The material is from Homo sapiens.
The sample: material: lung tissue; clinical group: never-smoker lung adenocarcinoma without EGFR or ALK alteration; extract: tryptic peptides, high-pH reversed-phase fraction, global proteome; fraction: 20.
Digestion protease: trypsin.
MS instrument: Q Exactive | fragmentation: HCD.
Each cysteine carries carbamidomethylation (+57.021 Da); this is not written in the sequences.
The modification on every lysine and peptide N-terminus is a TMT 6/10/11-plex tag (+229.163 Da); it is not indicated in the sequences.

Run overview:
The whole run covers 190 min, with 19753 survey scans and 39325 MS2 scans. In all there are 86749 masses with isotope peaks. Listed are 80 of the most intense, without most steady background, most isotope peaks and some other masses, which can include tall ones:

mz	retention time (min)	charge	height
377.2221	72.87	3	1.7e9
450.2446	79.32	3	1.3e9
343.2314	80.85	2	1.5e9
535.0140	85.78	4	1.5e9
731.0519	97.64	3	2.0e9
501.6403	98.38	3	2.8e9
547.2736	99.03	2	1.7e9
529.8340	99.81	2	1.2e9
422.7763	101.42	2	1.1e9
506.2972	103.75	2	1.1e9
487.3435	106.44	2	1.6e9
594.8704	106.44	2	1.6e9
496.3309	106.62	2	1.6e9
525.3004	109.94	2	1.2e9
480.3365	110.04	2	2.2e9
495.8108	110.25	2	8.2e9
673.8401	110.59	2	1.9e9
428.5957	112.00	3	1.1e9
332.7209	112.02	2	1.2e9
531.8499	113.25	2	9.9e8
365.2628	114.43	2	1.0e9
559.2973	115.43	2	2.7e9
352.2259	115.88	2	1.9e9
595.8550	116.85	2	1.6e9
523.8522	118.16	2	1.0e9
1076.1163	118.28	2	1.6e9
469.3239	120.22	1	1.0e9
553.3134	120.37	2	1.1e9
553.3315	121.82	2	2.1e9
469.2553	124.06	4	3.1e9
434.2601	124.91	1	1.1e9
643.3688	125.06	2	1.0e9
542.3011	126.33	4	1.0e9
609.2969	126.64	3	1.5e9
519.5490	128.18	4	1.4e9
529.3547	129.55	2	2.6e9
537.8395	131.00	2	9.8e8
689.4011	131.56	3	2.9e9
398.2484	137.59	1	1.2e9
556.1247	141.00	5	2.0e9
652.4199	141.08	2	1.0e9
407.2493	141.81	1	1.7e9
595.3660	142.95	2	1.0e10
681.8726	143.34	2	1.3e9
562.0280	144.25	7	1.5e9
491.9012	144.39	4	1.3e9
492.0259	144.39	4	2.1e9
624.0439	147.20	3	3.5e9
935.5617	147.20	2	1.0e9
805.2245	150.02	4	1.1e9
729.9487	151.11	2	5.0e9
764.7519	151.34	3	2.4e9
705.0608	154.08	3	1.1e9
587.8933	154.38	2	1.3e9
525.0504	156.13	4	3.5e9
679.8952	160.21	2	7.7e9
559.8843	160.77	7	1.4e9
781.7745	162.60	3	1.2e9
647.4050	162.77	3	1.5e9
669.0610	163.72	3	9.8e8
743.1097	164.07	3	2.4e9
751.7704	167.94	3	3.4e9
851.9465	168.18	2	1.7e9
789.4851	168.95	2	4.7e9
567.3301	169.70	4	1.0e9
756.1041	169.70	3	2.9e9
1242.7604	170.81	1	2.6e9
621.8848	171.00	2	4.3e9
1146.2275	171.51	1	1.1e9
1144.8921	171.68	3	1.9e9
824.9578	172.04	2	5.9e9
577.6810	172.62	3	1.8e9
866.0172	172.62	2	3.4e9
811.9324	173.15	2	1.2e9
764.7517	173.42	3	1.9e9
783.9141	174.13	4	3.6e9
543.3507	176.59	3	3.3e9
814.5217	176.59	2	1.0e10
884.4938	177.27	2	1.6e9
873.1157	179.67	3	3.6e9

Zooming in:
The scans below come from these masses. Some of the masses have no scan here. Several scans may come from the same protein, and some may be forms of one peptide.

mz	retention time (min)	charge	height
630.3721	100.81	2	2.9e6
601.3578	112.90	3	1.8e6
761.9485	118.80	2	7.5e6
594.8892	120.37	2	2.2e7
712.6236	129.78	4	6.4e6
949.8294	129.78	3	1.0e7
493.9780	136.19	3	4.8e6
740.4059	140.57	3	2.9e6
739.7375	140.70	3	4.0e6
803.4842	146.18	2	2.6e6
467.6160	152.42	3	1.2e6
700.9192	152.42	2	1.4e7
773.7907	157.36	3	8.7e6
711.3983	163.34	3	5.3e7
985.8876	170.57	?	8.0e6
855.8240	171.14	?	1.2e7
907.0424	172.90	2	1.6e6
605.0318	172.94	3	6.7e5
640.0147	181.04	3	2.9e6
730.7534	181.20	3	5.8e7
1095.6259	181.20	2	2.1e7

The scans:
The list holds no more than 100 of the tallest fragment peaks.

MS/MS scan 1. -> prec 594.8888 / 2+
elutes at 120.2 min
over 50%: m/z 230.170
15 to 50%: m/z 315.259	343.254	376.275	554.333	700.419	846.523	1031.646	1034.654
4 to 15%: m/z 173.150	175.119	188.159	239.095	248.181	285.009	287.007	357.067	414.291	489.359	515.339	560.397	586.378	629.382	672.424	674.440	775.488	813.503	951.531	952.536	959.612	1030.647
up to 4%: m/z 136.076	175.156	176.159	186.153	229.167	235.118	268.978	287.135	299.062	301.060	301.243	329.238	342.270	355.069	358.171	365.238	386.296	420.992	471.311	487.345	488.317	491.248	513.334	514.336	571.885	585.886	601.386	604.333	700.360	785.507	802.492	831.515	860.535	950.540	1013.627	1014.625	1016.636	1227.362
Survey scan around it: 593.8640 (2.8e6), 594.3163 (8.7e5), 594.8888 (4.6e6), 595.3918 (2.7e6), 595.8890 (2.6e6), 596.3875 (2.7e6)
Annotation: y1 +K = 376.275, y2 +L = 489.359, y3 +A = 560.397, y4 +N = 674.440, y5 +T = 775.488, y6 +A = 846.523, b1 +I = 343.254, b2 +A = 414.291, b3 +T = 515.339, b4 +N = 629.382, b5 +A = 700.419, b6 +L = 813.503, a1 = 315.259, a2 = 386.296, a3 = 487.345, a4 = 601.386, a5 = 672.424, a6 = 785.507, prec-H2O^2+ = 585.886, prec-NH3^2+ = 586.378, ATN internal = 287.135, ATNA internal = 358.171, tag ion = 230.170
Match: IATNALK, probability 0.99
Protein: 2',5'-phosphodiesterase 12 (PDE12, Q6L8Q7)

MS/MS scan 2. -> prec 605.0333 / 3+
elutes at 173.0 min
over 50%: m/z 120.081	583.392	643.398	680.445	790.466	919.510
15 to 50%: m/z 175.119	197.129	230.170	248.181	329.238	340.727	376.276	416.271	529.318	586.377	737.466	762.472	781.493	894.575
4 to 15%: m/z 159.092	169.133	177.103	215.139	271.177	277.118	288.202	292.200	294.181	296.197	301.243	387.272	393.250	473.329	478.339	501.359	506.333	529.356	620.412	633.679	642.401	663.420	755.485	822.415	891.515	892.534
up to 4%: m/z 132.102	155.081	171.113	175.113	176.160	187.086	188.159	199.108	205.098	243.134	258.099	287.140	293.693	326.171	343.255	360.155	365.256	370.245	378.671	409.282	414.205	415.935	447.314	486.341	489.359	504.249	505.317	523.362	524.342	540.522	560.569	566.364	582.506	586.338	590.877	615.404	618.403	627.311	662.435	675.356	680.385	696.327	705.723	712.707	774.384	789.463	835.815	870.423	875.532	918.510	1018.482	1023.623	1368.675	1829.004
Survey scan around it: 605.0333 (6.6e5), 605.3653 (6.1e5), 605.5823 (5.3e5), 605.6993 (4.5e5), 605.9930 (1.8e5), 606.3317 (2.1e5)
Annotation: y1 +R = 175.119, y2 +L = 288.202, y3 +V = 387.272, y4 +V = 486.341, y5 +P = 583.392, y5^2+ = 292.200, y6 +P = 680.445, y6^2+ = 340.727, y7 +T = 781.493, y8 +I = 894.575, y9 +E = 1023.623, b1 +V = 329.238, b2 +S = 416.271, b3 +L = 529.356, b4 +G = 586.377, b5 +G = 643.398, b6 +F = 790.466, b7 +E = 919.510, y2-NH3 = 271.177, y3-NH3 = 370.245, y5-NH3 = 566.364, y6-NH3 = 663.420, a1 = 301.243, a3 = 501.359, a5 = 615.404, a6 = 762.472, a7 = 891.515, PV-CO internal = 169.133, LG internal = 171.113, GF-CO internal = 177.103, PV internal = 197.129, TP internal = 199.108, GF internal = 205.098, IT internal = 215.139, EI internal = 243.134, FE internal = 277.118, PPV internal = 294.181, PVV internal = 296.197, PPVV internal = 393.250, PVVL internal = 409.282, PPVVL internal = 506.333, imm(F) = 120.081, tag ion = 230.170
Match: VSLGGFEITPPVVLR, probability 0.99
Protein: Nucleophosmin (NPM1, P06748)

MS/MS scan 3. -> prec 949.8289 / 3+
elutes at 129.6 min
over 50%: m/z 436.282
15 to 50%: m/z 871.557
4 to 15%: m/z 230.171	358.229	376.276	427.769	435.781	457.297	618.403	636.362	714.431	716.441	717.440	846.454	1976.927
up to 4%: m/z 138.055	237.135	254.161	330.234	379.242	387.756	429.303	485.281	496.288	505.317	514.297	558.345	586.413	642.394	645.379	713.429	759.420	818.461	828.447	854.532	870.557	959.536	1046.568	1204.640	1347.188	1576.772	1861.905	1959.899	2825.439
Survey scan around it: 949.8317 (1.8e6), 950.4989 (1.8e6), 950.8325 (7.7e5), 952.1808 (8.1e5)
Annotation: y1 +K = 376.276, y2 +E = 505.317, y3 +L = 618.403, y4^2+ +R = 387.756, y5 +P = 871.557, y5^2+ = 436.282, y9^2+ = 636.362, b1 +Q = 358.229, b2 +V = 457.297, b3 +T = 558.345, b4 +S = 645.379, b5 +N = 759.420, b6 +S = 846.454, b7 +L = 959.536, b8 +S = 1046.568, b10 +GT = 1204.640, b13 +QED = 1576.772, b16 +GLD = 1861.905, b17 +D = 1976.927, y4-NH3^2+ = 379.242, y5-NH3 = 854.532, y5-NH3^2+ = 427.769, y6-NH3^2+ = 485.281, b6-H2O = 828.447, b17-NH3 = 1959.899, a1 = 330.234, a2 = 429.303, a6 = 818.461, PR internal = 254.161, PRLE internal = 496.288, tag ion = 230.171
Match: QVTSNSLSGTQEDGLDDPRLEK, probability 0.99
Protein: Alpha-2-macroglobulin receptor-associated protein (LRPAP1, P30533)

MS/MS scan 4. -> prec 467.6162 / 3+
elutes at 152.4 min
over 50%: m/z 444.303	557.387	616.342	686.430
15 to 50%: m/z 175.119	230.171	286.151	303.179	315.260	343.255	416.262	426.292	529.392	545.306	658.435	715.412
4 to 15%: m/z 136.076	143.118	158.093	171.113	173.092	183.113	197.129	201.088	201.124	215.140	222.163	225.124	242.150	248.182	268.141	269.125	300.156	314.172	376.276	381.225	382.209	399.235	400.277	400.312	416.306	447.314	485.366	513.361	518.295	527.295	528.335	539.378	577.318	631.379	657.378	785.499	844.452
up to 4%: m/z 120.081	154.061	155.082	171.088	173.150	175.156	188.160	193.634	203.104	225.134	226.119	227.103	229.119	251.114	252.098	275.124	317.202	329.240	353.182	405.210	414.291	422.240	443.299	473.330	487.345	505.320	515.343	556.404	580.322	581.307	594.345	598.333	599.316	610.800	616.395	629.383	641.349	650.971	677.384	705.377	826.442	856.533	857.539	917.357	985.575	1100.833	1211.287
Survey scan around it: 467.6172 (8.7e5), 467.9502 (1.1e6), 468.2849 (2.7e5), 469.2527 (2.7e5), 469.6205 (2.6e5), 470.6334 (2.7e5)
Annotation: y1 +R = 175.119, y2 +Q = 303.179, y3 +L = 416.262, y4 +E = 545.306, y5 +A = 616.342, y6 +V = 715.412, y7 +E = 844.452, b1 +L = 343.255, b2 +T = 444.303, b3 +I = 557.387, b4 +E = 686.430, b5 +V = 785.499, b6 +A = 856.533, b7 +E = 985.575, y1-NH3 = 158.093, y2-NH3 = 286.151, y3-NH3 = 399.235, y4-H2O = 527.295, y5-H2O = 598.333, y5-NH3 = 599.316, y7-H2O = 826.442, b2-H2O = 426.292, b3-H2O = 539.378, a1 = 315.260, a2 = 416.306, a3 = 529.392, a4 = 658.435, VA-CO internal = 143.118, VA internal = 171.113, AE-CO internal = 173.092, TI-H2O internal = 197.129, AE internal = 201.088, EV-CO internal = 201.124, TI internal = 215.140, EV internal = 229.119, LQ internal = 242.150, EVA internal = 300.156, AEL internal = 314.172, tag ion = 230.171
Match: LTIEVAELQR, probability 0.99
Protein: Cingulin-like protein 1 (CGNL1, Q0VF96)

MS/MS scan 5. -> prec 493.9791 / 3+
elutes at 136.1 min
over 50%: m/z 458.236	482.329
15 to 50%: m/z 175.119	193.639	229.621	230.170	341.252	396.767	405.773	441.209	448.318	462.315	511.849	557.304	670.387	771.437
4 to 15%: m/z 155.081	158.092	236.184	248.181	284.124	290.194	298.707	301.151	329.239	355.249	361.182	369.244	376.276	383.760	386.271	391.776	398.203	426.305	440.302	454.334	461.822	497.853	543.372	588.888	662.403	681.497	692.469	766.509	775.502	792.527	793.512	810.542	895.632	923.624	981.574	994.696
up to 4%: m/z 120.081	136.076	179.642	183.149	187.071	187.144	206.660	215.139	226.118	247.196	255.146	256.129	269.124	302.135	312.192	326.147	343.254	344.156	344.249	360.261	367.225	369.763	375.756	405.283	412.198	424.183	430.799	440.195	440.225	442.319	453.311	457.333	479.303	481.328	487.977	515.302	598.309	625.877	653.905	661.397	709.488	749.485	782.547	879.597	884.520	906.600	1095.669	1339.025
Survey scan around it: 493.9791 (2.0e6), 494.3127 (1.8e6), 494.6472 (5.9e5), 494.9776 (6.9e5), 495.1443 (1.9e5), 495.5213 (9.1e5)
Annotation: y1 +R = 175.119, y3 +GE = 361.182, y4 +P = 458.236, y4^2+ = 229.621, y5 +V = 557.304, y6 +L = 670.387, y7 +T = 771.437, y8 +L = 884.520, y9 +P = 981.574, b1 +R = 386.271, b1^2+ = 193.639, b3^2+ +LP = 298.707, b4 +L = 709.488, b4^2+ = 355.249, b5 +T = 810.542, b5^2+ = 405.773, b6 +L = 923.624, b6^2+ = 462.315, b7^2+ +V = 511.849, b9^2+ +PG = 588.888, y1-NH3 = 158.092, y3-NH3 = 344.156, y4-H2O = 440.225, y4-NH3 = 441.209, b2-NH3 = 482.329, b3-NH3^2+ = 290.194, b4-NH3 = 692.469, b5-H2O = 792.527, b5-NH3 = 793.512, b5-H2O^2+ = 396.767, b6-NH3 = 906.600, b6-H2O^2+ = 453.311, a4 = 681.497, a5 = 782.547, a6 = 895.632, prec-H2O^3+ = 487.977, PG internal = 155.081, GE internal = 187.071, LT-CO internal = 187.144, LT internal = 215.139, PGE internal = 284.124, PLT internal = 312.192, tag ion = 230.170
Match: RLPLTLVPGER, probability 0.99
Protein: N-alpha-acetyltransferase 16, NatA auxiliary subunit (NAA16, Q6N069)

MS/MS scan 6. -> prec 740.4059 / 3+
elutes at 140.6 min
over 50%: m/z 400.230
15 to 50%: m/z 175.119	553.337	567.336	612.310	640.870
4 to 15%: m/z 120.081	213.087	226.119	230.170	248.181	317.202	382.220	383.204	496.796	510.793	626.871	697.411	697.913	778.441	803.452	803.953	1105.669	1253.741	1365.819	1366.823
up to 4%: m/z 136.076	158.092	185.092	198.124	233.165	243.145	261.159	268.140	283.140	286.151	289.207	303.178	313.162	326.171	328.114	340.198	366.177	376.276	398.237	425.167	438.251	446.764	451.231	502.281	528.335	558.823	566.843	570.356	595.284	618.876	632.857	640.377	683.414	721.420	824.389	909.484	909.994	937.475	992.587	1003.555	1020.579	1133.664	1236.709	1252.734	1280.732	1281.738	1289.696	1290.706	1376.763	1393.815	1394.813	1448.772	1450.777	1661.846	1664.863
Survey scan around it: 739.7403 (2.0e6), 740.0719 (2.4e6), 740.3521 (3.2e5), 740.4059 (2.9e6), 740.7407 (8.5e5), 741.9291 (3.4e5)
Annotation: y1 +R = 175.119, y2 +Q = 303.178, y3 +P = 400.230, y5 +PD = 612.310, y7 +PD = 824.389, y8 +L = 937.475, b1 +S = 317.202, b3 +PR = 570.356, b6^2+ +PAG = 398.237, b7^2+ +P = 446.764, b8 +Q = 1020.579, b8^2+ = 510.793, b9 +L = 1133.664, b9^2+ = 567.336, b10 +F = 1280.732, b10^2+ = 640.870, b11 +L = 1393.815, b11^2+ = 697.411, b13^2+ +PD = 803.452, b15^2+ +PD = 909.484, y1-NH3 = 158.092, y2-NH3 = 286.151, y3-H2O = 382.220, y3-NH3 = 383.204, y5-NH3 = 595.284, b5-NH3 = 721.420, b6-NH3 = 778.441, b7-NH3^2+ = 438.251, b8-NH3 = 1003.555, b8-NH3^2+ = 502.281, b9-NH3^2+ = 558.823, a1 = 289.207, a8 = 992.587, a9 = 1105.669, a10 = 1252.734, a11 = 1365.819, PD-CO internal = 185.092, PQ-CO internal = 198.124, PD internal = 213.087, PQ internal = 226.119, LF-CO internal = 233.165, LF internal = 261.159, GPQ internal = 283.140, LPD internal = 326.171, DPD internal = 328.114, PDPD internal = 425.167, PAGPQ internal = 451.231, imm(F) = 120.081, tag ion = 230.170, b11^2+ isotope = 697.913, b13^2+ isotope = 803.953, a10 isotope = 1253.741, b10 isotope = 1281.738, a11 isotope = 1366.823, b11 isotope = 1394.813
Match: SPRPAGPQLFLPDPDPQR with an M+2 precursor, probability 0.99
Protein: Protein PAXX (PAXX, Q9BUH6)

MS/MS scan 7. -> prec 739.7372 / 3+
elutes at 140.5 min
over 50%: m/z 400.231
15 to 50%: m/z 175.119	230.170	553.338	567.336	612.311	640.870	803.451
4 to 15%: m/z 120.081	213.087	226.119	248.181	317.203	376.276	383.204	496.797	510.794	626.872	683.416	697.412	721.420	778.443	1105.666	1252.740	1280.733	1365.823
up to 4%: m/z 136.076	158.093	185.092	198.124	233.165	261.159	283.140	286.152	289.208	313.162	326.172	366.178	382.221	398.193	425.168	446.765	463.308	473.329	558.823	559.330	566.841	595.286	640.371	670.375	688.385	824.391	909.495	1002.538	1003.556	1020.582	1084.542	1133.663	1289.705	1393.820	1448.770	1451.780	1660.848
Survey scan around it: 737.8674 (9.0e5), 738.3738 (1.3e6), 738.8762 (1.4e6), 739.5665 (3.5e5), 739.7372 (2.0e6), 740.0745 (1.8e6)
Annotation: y1 +R = 175.119, y3 +PQ = 400.231, y5 +PD = 612.311, y7 +PD = 824.391, y9 +FL = 1084.542, b1 +S = 317.203, b7^2+ = 446.765, b8 +Q = 1020.582, b8^2+ = 510.794, b9 +L = 1133.663, b9^2+ = 567.336, b10 +F = 1280.733, b10^2+ = 640.870, b11 +L = 1393.820, b11^2+ = 697.412, b13^2+ +PD = 803.451, b15^2+ +PD = 909.495, y1-NH3 = 158.093, y2-NH3 = 286.152, y3-H2O = 382.221, y3-NH3 = 383.204, y5-NH3 = 595.286, b5-NH3 = 721.420, b6-NH3 = 778.443, b8-NH3 = 1003.556, b9-NH3^2+ = 558.823, a1 = 289.208, a9 = 1105.666, a10 = 1252.740, a11 = 1365.823, PD-CO internal = 185.092, PQ-CO internal = 198.124, PD internal = 213.087, PQ internal = 226.119, LF-CO internal = 233.165, LF internal = 261.159, GPQ internal = 283.140, LPD internal = 326.172, PDPD internal = 425.168, imm(F) = 120.081, tag ion = 230.170, b9-NH3^2+ isotope = 559.330
Match: SPRPAGPQLFLPDPDPQR, probability 0.99
Protein: Protein PAXX (PAXX, Q9BUH6)

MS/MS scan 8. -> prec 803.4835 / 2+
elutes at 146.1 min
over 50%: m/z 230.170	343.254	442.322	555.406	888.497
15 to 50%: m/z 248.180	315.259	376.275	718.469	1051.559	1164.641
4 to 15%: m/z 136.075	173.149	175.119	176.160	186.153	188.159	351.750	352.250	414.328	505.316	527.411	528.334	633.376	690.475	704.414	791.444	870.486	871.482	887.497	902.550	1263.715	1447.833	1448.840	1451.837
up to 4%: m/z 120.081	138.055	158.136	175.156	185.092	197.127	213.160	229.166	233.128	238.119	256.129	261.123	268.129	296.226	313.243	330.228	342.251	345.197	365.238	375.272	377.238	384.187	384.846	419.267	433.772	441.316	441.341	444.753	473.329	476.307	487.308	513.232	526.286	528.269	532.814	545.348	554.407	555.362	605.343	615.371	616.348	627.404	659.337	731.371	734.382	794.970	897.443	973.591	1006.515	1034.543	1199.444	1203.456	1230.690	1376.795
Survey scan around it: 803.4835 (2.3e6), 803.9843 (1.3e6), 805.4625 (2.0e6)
Annotation: y1 +K = 376.275, y2 +E = 505.316, y3 +Q = 633.376, y4 +A = 704.414, y5 +S = 791.444, y6 +P = 888.497, y6^2+ = 444.753, y7 +Y = 1051.559, y7^2+ = 526.286, y8 +L = 1164.641, y9 +V = 1263.715, b1 +L = 343.254, b2 +V = 442.322, b3 +L = 555.406, b4 +Y = 718.469, b6 +PS = 902.550, b7 +A = 973.591, b9 +QE = 1230.690, y2-H2O = 487.308, y3-H2O = 615.371, y3-NH3 = 616.348, y6-H2O = 870.486, y7-NH3 = 1034.543, a1 = 315.259, a2 = 414.328, a3 = 527.411, a4 = 690.475, prec-NH3^2+ = 794.970, PS internal = 185.092, VL internal = 213.160, YP-CO internal = 233.128, PSA-H2O internal = 238.119, PSA internal = 256.129, YP internal = 261.123, PSAQ internal = 384.187, PSAQE internal = 513.232, imm(Y) = 136.075, tag ion = 230.170, y6-H2O isotope = 871.482
Match: LVLYPSAQEK, probability 0.99
Protein: 2',5'-phosphodiesterase 12 (PDE12, Q6L8Q7)

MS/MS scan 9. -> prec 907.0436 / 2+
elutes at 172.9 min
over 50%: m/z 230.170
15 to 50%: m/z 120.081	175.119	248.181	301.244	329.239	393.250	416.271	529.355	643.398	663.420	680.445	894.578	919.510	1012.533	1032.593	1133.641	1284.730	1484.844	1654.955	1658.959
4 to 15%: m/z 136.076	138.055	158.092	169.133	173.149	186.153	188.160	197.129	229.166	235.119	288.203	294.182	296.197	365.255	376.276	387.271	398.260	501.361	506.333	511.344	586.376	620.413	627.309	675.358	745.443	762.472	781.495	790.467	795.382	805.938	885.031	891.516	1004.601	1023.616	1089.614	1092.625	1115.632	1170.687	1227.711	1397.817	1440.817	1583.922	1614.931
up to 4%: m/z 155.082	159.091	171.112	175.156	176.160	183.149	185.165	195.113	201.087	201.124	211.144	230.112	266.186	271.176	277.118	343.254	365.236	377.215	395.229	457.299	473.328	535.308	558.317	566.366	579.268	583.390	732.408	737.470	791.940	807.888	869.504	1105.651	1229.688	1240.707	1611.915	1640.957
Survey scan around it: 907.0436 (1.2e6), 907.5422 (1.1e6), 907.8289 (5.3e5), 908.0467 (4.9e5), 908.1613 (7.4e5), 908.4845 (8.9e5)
The same neutral mass as scan 2, at another charge and at about the same time. Shared peaks include scan 2's y1, y2, y3, y5, y6, y7, y8 and y9.
Annotation: y1 +R = 175.119, y2 +L = 288.203, y3 +V = 387.271, y5 +PV = 583.390, y6 +P = 680.445, y7 +T = 781.495, y8 +I = 894.578, y9 +E = 1023.616, y10 +F = 1170.687, y11 +G = 1227.711, y12 +G = 1284.730, y13 +L = 1397.817, y14 +S = 1484.844, b1 +V = 329.239, b2 +S = 416.271, b3 +L = 529.355, b4 +G = 586.376, b5 +G = 643.398, b6 +F = 790.467, b7 +E = 919.510, b8 +I = 1032.593, b9 +T = 1133.641, y1-NH3 = 158.092, y2-NH3 = 271.176, y5-NH3 = 566.366, y6-NH3 = 663.420, b2-H2O = 398.260, b3-H2O = 511.344, b9-H2O = 1115.632, a1 = 301.244, a3 = 501.361, a6 = 762.472, a7 = 891.516, a8 = 1004.601, a9 = 1105.651, PV-CO internal = 169.133, LG internal = 171.112, PP internal = 195.113, PV internal = 197.129, SL internal = 201.124, FE internal = 277.118, PPV internal = 294.182, PVV internal = 296.197, PPVV internal = 393.250, TPPV internal = 395.229, PPVVL internal = 506.333, imm(F) = 120.081, tag ion = 230.170
Match: VSLGGFEITPPVVLR, probability 0.99
Protein: Nucleophosmin (NPM1, P06748)

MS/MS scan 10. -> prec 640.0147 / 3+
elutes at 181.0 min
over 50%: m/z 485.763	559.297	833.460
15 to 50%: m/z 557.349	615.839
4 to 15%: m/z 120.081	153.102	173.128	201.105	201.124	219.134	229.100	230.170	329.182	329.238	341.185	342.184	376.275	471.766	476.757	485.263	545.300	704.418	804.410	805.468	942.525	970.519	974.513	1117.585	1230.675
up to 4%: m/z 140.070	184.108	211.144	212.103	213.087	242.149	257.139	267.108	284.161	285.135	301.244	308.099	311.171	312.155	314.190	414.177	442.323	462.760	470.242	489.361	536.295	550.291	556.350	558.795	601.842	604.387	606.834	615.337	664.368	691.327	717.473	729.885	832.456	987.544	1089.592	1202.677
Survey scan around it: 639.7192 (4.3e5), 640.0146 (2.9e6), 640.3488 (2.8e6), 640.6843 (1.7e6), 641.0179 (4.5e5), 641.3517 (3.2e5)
Annotation: y2 +TV = 219.134, b1 +V = 329.238, b2 +L = 442.323, b3 +D = 557.349, b4 +F = 704.418, b5 +E = 833.460, b6 +H = 970.519, b6^2+ = 485.763, b7 +F = 1117.585, b7^2+ = 559.297, b8 +L = 1230.675, b8^2+ = 615.839, b9^2+ +P = 664.368, b10^2+ +M = 729.885, y2-H2O = 201.124, y3-H2O = 329.182, b6-H2O^2+ = 476.757, b7-H2O^2+ = 550.291, b8-H2O^2+ = 606.834, a1 = 301.244, a5 = 805.468, a6 = 942.525, a7 = 1089.592, a8 = 1202.677, PM-CO internal = 201.105, LP internal = 211.144, PM internal = 229.100, LQ internal = 242.149, HF-CO internal = 257.139, EH internal = 267.108, HF internal = 285.135, LPM internal = 342.184, FEH internal = 414.177, PMLQ internal = 470.242, imm(F) = 120.081, tag ion = 230.170
Match: VLDFEHFLPMLQTV, probability 0.99
Protein: Myosin light polypeptide 6 (MYL6, P60660)

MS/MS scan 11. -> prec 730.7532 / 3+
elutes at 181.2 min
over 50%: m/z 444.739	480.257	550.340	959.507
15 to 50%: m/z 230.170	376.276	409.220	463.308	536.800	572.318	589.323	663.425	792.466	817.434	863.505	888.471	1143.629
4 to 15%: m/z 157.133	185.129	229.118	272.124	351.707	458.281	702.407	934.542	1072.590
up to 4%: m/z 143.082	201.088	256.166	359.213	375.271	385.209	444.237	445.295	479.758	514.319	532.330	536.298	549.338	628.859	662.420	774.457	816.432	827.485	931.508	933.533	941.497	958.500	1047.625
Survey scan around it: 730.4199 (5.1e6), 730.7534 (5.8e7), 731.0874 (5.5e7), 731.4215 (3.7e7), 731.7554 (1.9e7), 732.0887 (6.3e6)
Annotation: y1 +K = 376.276, y2 +S = 463.308, y3 +S = 550.340, y4 +I = 663.425, y5 +E = 792.466, y6 +A = 863.505, y7 +A = 934.542, y8 +L = 1047.625, b1 +E = 359.213, b2 +V = 458.281, b3 +M = 589.323, b4 +L = 702.407, b5 +D = 817.434, b6 +A = 888.471, b7 +A = 959.507, b8 +L = 1072.590, b9 +A = 1143.629, y2-H2O = 445.295, y3-H2O = 532.330, y5-H2O = 774.457, b7-H2O = 941.497, a7 = 931.508, AA internal = 143.082, AL-CO internal = 157.133, AL internal = 185.129, AE internal = 201.088, LD internal = 229.118, AAL internal = 256.166, AAE internal = 272.124, LAAE internal = 385.209, tag ion = 230.170
Match: EVMLDAALALAAEISSK, probability 0.99
Protein: Delta(3,5)-Delta(2,4)-dienoyl-CoA isomerase, mitochondrial (ECH1, Q13011)

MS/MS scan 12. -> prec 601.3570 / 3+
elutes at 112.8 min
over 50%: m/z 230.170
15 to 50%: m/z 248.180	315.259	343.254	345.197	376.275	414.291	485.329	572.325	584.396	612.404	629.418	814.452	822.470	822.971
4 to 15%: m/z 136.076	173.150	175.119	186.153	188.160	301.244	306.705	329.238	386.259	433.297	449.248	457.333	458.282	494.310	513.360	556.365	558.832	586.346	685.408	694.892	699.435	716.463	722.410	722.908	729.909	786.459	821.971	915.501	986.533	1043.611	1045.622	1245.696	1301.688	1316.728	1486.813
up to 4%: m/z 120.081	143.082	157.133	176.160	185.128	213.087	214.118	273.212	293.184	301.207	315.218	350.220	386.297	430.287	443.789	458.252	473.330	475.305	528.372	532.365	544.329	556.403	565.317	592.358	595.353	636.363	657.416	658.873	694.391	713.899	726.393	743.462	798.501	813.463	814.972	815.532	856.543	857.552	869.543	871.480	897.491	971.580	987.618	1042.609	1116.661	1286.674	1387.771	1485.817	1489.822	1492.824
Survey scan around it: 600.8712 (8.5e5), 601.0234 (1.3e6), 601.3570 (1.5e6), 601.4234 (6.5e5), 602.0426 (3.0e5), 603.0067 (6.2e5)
Annotation: y1 +K = 376.275, y3^2+ +PR = 315.218, y4 +S = 716.463, y5 +V = 815.532, y6^2+ +A = 443.789, y7 +T = 987.618, y7^2+ = 494.310, y8 +E = 1116.661, y8^2+ = 558.832, y9 +E = 1245.696, y10 +A = 1316.728, y10^2+ = 658.873, y11 +A = 1387.771, y11^2+ = 694.391, y12^2+ +A = 729.909, b1 +L = 343.254, b2 +A = 414.291, b3 +A = 485.329, b4 +A = 556.365, b5 +E = 685.408, b6 +E = 814.452, b7 +T = 915.501, b8 +A = 986.533, y3-NH3 = 612.404, y3-NH3^2+ = 306.705, y4-NH3 = 699.435, y4-NH3^2+ = 350.220, y5-NH3 = 798.501, y6-NH3 = 869.543, b7-H2O = 897.491, a1 = 315.259, a2 = 386.297, a3 = 457.333, a4 = 528.372, a5 = 657.416, a6 = 786.459, prec-NH3^3+ = 595.353, AA internal = 143.082, AAA internal = 214.118, tag ion = 230.170, y11^2+ isotope = 694.892
Match: LAAAEETAVSPRK with an M+1 precursor, probability 0.99
Protein: Protein PAXX (PAXX, Q9BUH6)

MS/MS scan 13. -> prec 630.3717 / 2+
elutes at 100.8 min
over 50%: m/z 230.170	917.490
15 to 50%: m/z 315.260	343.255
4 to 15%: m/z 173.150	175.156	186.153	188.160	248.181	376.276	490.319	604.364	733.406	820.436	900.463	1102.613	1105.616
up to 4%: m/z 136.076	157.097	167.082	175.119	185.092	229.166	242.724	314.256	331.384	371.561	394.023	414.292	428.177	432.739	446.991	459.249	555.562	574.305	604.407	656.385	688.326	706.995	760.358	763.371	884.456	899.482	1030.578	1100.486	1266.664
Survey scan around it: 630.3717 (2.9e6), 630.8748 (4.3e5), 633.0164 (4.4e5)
Annotation: y1 +K = 376.276, y2 +N = 490.319, y3 +N = 604.364, y4 +E = 733.406, y5 +S = 820.436, y6 +P = 917.490, y6^2+ = 459.249, b1 +I = 343.255, b4 +PSE = 656.385, y6-H2O = 899.482, y6-NH3 = 900.463, a1 = 315.260, PS-CO internal = 157.097, PS-H2O internal = 167.082, PS internal = 185.092, PSEN internal = 428.177, tag ion = 230.170
Match: IPSENNK, probability 0.99
Protein: Vesicle-associated membrane protein 7 (VAMP7, P51809)

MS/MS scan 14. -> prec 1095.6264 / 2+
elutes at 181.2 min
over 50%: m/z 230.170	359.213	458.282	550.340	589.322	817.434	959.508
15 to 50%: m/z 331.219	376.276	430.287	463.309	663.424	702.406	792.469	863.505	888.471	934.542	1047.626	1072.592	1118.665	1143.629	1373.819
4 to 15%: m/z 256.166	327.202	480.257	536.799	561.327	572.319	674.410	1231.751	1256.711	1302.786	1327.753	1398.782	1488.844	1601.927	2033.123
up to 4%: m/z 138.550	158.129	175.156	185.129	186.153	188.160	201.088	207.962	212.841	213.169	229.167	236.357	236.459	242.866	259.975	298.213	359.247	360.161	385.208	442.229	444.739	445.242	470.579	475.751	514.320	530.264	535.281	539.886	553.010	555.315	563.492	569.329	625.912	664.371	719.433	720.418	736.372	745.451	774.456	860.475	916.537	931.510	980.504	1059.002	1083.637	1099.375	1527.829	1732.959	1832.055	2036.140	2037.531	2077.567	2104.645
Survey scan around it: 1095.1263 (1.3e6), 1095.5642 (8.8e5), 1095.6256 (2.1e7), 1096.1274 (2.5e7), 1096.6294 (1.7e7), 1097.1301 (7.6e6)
The same neutral mass as scan 11, at another charge and at about the same time. The peaks in common include scan 11's y1, y2, y3, y4, y5, y6, y7 and y8.
Annotation: y1 +K = 376.276, y2 +S = 463.309, y3 +S = 550.340, y4 +I = 663.424, y5 +E = 792.469, y6 +A = 863.505, y7 +A = 934.542, y8 +L = 1047.626, y9 +A = 1118.665, y10 +L = 1231.751, y11 +A = 1302.786, y12 +A = 1373.819, y13 +D = 1488.844, y14 +L = 1601.927, y15 +M = 1732.959, y16 +V = 1832.055, b1 +E = 359.213, b2 +V = 458.282, b3 +M = 589.322, b4 +L = 702.406, b5 +D = 817.434, b6 +A = 888.471, b7 +A = 959.508, b8 +L = 1072.592, b9 +A = 1143.629, b10 +L = 1256.711, b11 +A = 1327.753, b12 +A = 1398.782, b13 +E = 1527.829, y1-NH3 = 359.247, y5-H2O = 774.456, a1 = 331.219, a2 = 430.287, a3 = 561.327, a4 = 674.410, a6 = 860.475, a7 = 931.510, AL internal = 185.129, AE internal = 201.088, AAL internal = 256.166, LAL internal = 298.213, AALA internal = 327.202, MLD internal = 360.161, LAAE internal = 385.208, tag ion = 230.170
Match: EVMLDAALALAAEISSK, probability 0.99
Protein: Delta(3,5)-Delta(2,4)-dienoyl-CoA isomerase, mitochondrial (ECH1, Q13011)

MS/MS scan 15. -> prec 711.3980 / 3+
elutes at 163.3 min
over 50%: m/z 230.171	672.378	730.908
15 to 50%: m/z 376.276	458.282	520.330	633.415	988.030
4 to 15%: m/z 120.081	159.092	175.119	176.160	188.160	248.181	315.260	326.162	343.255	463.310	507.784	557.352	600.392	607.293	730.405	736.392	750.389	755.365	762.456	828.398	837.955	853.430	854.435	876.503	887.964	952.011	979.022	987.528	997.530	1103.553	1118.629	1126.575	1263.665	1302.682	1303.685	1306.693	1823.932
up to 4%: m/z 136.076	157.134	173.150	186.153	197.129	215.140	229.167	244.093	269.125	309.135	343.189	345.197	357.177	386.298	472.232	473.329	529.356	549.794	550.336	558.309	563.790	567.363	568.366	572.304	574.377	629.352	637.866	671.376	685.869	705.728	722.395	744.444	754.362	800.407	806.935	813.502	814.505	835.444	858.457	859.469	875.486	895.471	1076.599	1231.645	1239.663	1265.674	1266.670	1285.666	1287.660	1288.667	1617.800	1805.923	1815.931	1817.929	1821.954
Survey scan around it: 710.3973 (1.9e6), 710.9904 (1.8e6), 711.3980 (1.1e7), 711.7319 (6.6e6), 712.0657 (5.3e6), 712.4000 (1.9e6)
Annotation: y1 +K = 376.276, y2 +S = 463.310, y3 +G = 520.330, y4 +L = 633.415, y5 +E = 762.456, y6 +N = 876.503, y8 +EL = 1118.629, y9^2+ +R = 637.866, y10^2+ +W = 730.908, y12^2+ +VD = 837.955, y13^2+ +D = 895.471, b1 +L = 343.255, b2 +D = 458.282, b3 +V = 557.352, b4 +D = 672.378, b5 +W = 858.457, b6^2+ +R = 507.784, b7^2+ +E = 572.304, b9^2+ +LN = 685.869, b10^2+ +E = 750.389, b11^2+ +L = 806.935, b12^2+ +G = 835.444, y5-H2O = 744.444, y6-NH3 = 859.469, y9-NH3^2+ = 629.352, y10-NH3^2+ = 722.395, b6-NH3 = 997.530, b7-NH3 = 1126.575, b7-NH3^2+ = 563.790, b8-NH3 = 1239.663, a1 = 315.260, a3 = 529.356, prec-NH3^3+ = 705.728, NE internal = 244.093, WR internal = 343.189, ELN internal = 357.177, WRE internal = 472.232, imm(W) = 159.092, tag ion = 230.171
Match: LDVDWRELNELGSK, probability 0.99
Protein: Complement C2 (C2, P06681)
Probably co-isolated: DFDFVPPVVR [z=2] - y1 = 175.119, y5 = 567.363, b3 = 607.293, b4 = 754.362, y7 = 813.502, b5 = 853.430

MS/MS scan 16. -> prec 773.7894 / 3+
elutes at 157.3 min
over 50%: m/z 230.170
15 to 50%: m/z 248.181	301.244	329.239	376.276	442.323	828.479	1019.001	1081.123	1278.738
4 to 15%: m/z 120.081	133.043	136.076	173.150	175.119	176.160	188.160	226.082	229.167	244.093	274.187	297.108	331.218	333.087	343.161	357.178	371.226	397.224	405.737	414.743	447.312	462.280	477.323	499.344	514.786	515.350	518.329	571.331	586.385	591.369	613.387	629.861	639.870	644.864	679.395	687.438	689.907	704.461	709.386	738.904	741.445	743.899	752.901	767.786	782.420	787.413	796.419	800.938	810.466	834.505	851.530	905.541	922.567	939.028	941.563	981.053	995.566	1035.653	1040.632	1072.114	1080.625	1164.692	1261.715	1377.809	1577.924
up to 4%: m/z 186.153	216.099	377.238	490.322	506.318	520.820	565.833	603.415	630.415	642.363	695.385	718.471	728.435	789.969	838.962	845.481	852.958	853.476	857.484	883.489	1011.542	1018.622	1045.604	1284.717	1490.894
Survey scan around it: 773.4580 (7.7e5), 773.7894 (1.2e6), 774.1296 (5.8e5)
Annotation: y1 +K = 376.276, y3 +AR = 603.415, y4 +T = 704.461, y5 +F = 851.530, y6 +A = 922.567, y7 +L = 1035.653, y7^2+ = 518.329, y8 +E = 1164.692, y9 +N = 1278.738, y9^2+ = 639.870, y10 +V = 1377.809, y11 +L = 1490.894, y12 +S = 1577.924, y15^2+ +GNQ = 939.028, y16^2+ +I = 995.566, b1 +V = 329.239, b2 +I = 442.323, b3 +G = 499.344, b4 +N = 613.387, b5 +Q = 741.445, b6 +S = 828.479, b7 +L = 941.563, b8 +V = 1040.632, y2-NH3 = 515.350, y3-NH3 = 586.385, y4-NH3 = 687.438, y5-NH3 = 834.505, y6-NH3 = 905.541, y7-NH3 = 1018.622, y9-NH3 = 1261.715, b6-H2O = 810.466, a1 = 301.244, prec-NH3^3+ = 767.786, QS internal = 216.099, NE-H2O internal = 226.082, NE internal = 244.093, VNE internal = 343.161, NEL internal = 357.178, imm(F) = 120.081, tag ion = 230.170
Match: VIGNQSLVNELAFTARK with an M+1 precursor, probability 0.99
Protein: Delta(3,5)-Delta(2,4)-dienoyl-CoA isomerase, mitochondrial (ECH1, Q13011)

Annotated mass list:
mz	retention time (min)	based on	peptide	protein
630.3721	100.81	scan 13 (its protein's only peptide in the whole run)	IPSENNK	VAMP7 (rests on one peptide)
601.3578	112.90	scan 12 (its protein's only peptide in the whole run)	LAAAEETAVSPRK with an M+1 precursor	PAXX (rests on one peptide)
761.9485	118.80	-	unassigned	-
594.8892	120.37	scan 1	IATNALK	PDE12
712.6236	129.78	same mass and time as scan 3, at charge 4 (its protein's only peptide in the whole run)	QVTSNSLSGTQEDGLDDPRLEK	LRPAP1 (rests on one peptide)
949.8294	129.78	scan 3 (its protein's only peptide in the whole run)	QVTSNSLSGTQEDGLDDPRLEK	LRPAP1 (rests on one peptide)
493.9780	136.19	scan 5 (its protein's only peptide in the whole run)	RLPLTLVPGER	NAA16 (rests on one peptide)
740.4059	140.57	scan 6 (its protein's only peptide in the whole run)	SPRPAGPQLFLPDPDPQR with an M+2 precursor	PAXX (rests on one peptide)
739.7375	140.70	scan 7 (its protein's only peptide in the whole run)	SPRPAGPQLFLPDPDPQR	PAXX (rests on one peptide)
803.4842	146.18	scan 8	LVLYPSAQEK	PDE12
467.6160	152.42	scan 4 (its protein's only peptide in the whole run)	LTIEVAELQR	CGNL1 (rests on one peptide)
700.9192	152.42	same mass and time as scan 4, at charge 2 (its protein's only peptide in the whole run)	LTIEVAELQR	CGNL1 (rests on one peptide)
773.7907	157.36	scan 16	VIGNQSLVNELAFTARK with an M+1 precursor	ECH1
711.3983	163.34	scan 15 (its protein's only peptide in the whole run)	LDVDWRELNELGSK	C2 (rests on one peptide)
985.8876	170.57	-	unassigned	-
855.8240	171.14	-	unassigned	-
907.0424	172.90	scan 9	VSLGGFEITPPVVLR	NPM1
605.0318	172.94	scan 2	VSLGGFEITPPVVLR	NPM1
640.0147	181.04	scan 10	VLDFEHFLPMLQTV	MYL6
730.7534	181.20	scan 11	EVMLDAALALAAEISSK	ECH1
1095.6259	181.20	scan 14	EVMLDAALALAAEISSK	ECH1

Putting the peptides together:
- Scans 1 and 8: 2 peptides of 2',5'-phosphodiesterase 12 (PDE12, Q6L8Q7). These scans cover residues 78-84 and 418-427 of its 609 residues.
- Scans 6, 7 and 12: 2 peptides of Protein PAXX (PAXX, Q9BUH6). These scans cover residues 139-169 of its 204 residues.
- Scans 11, 14 and 16: 2 peptides of Delta(3,5)-Delta(2,4)-dienoyl-CoA isomerase, mitochondrial (ECH1, Q13011). These scans cover residues 215-231 and 251-267 of its 328 residues.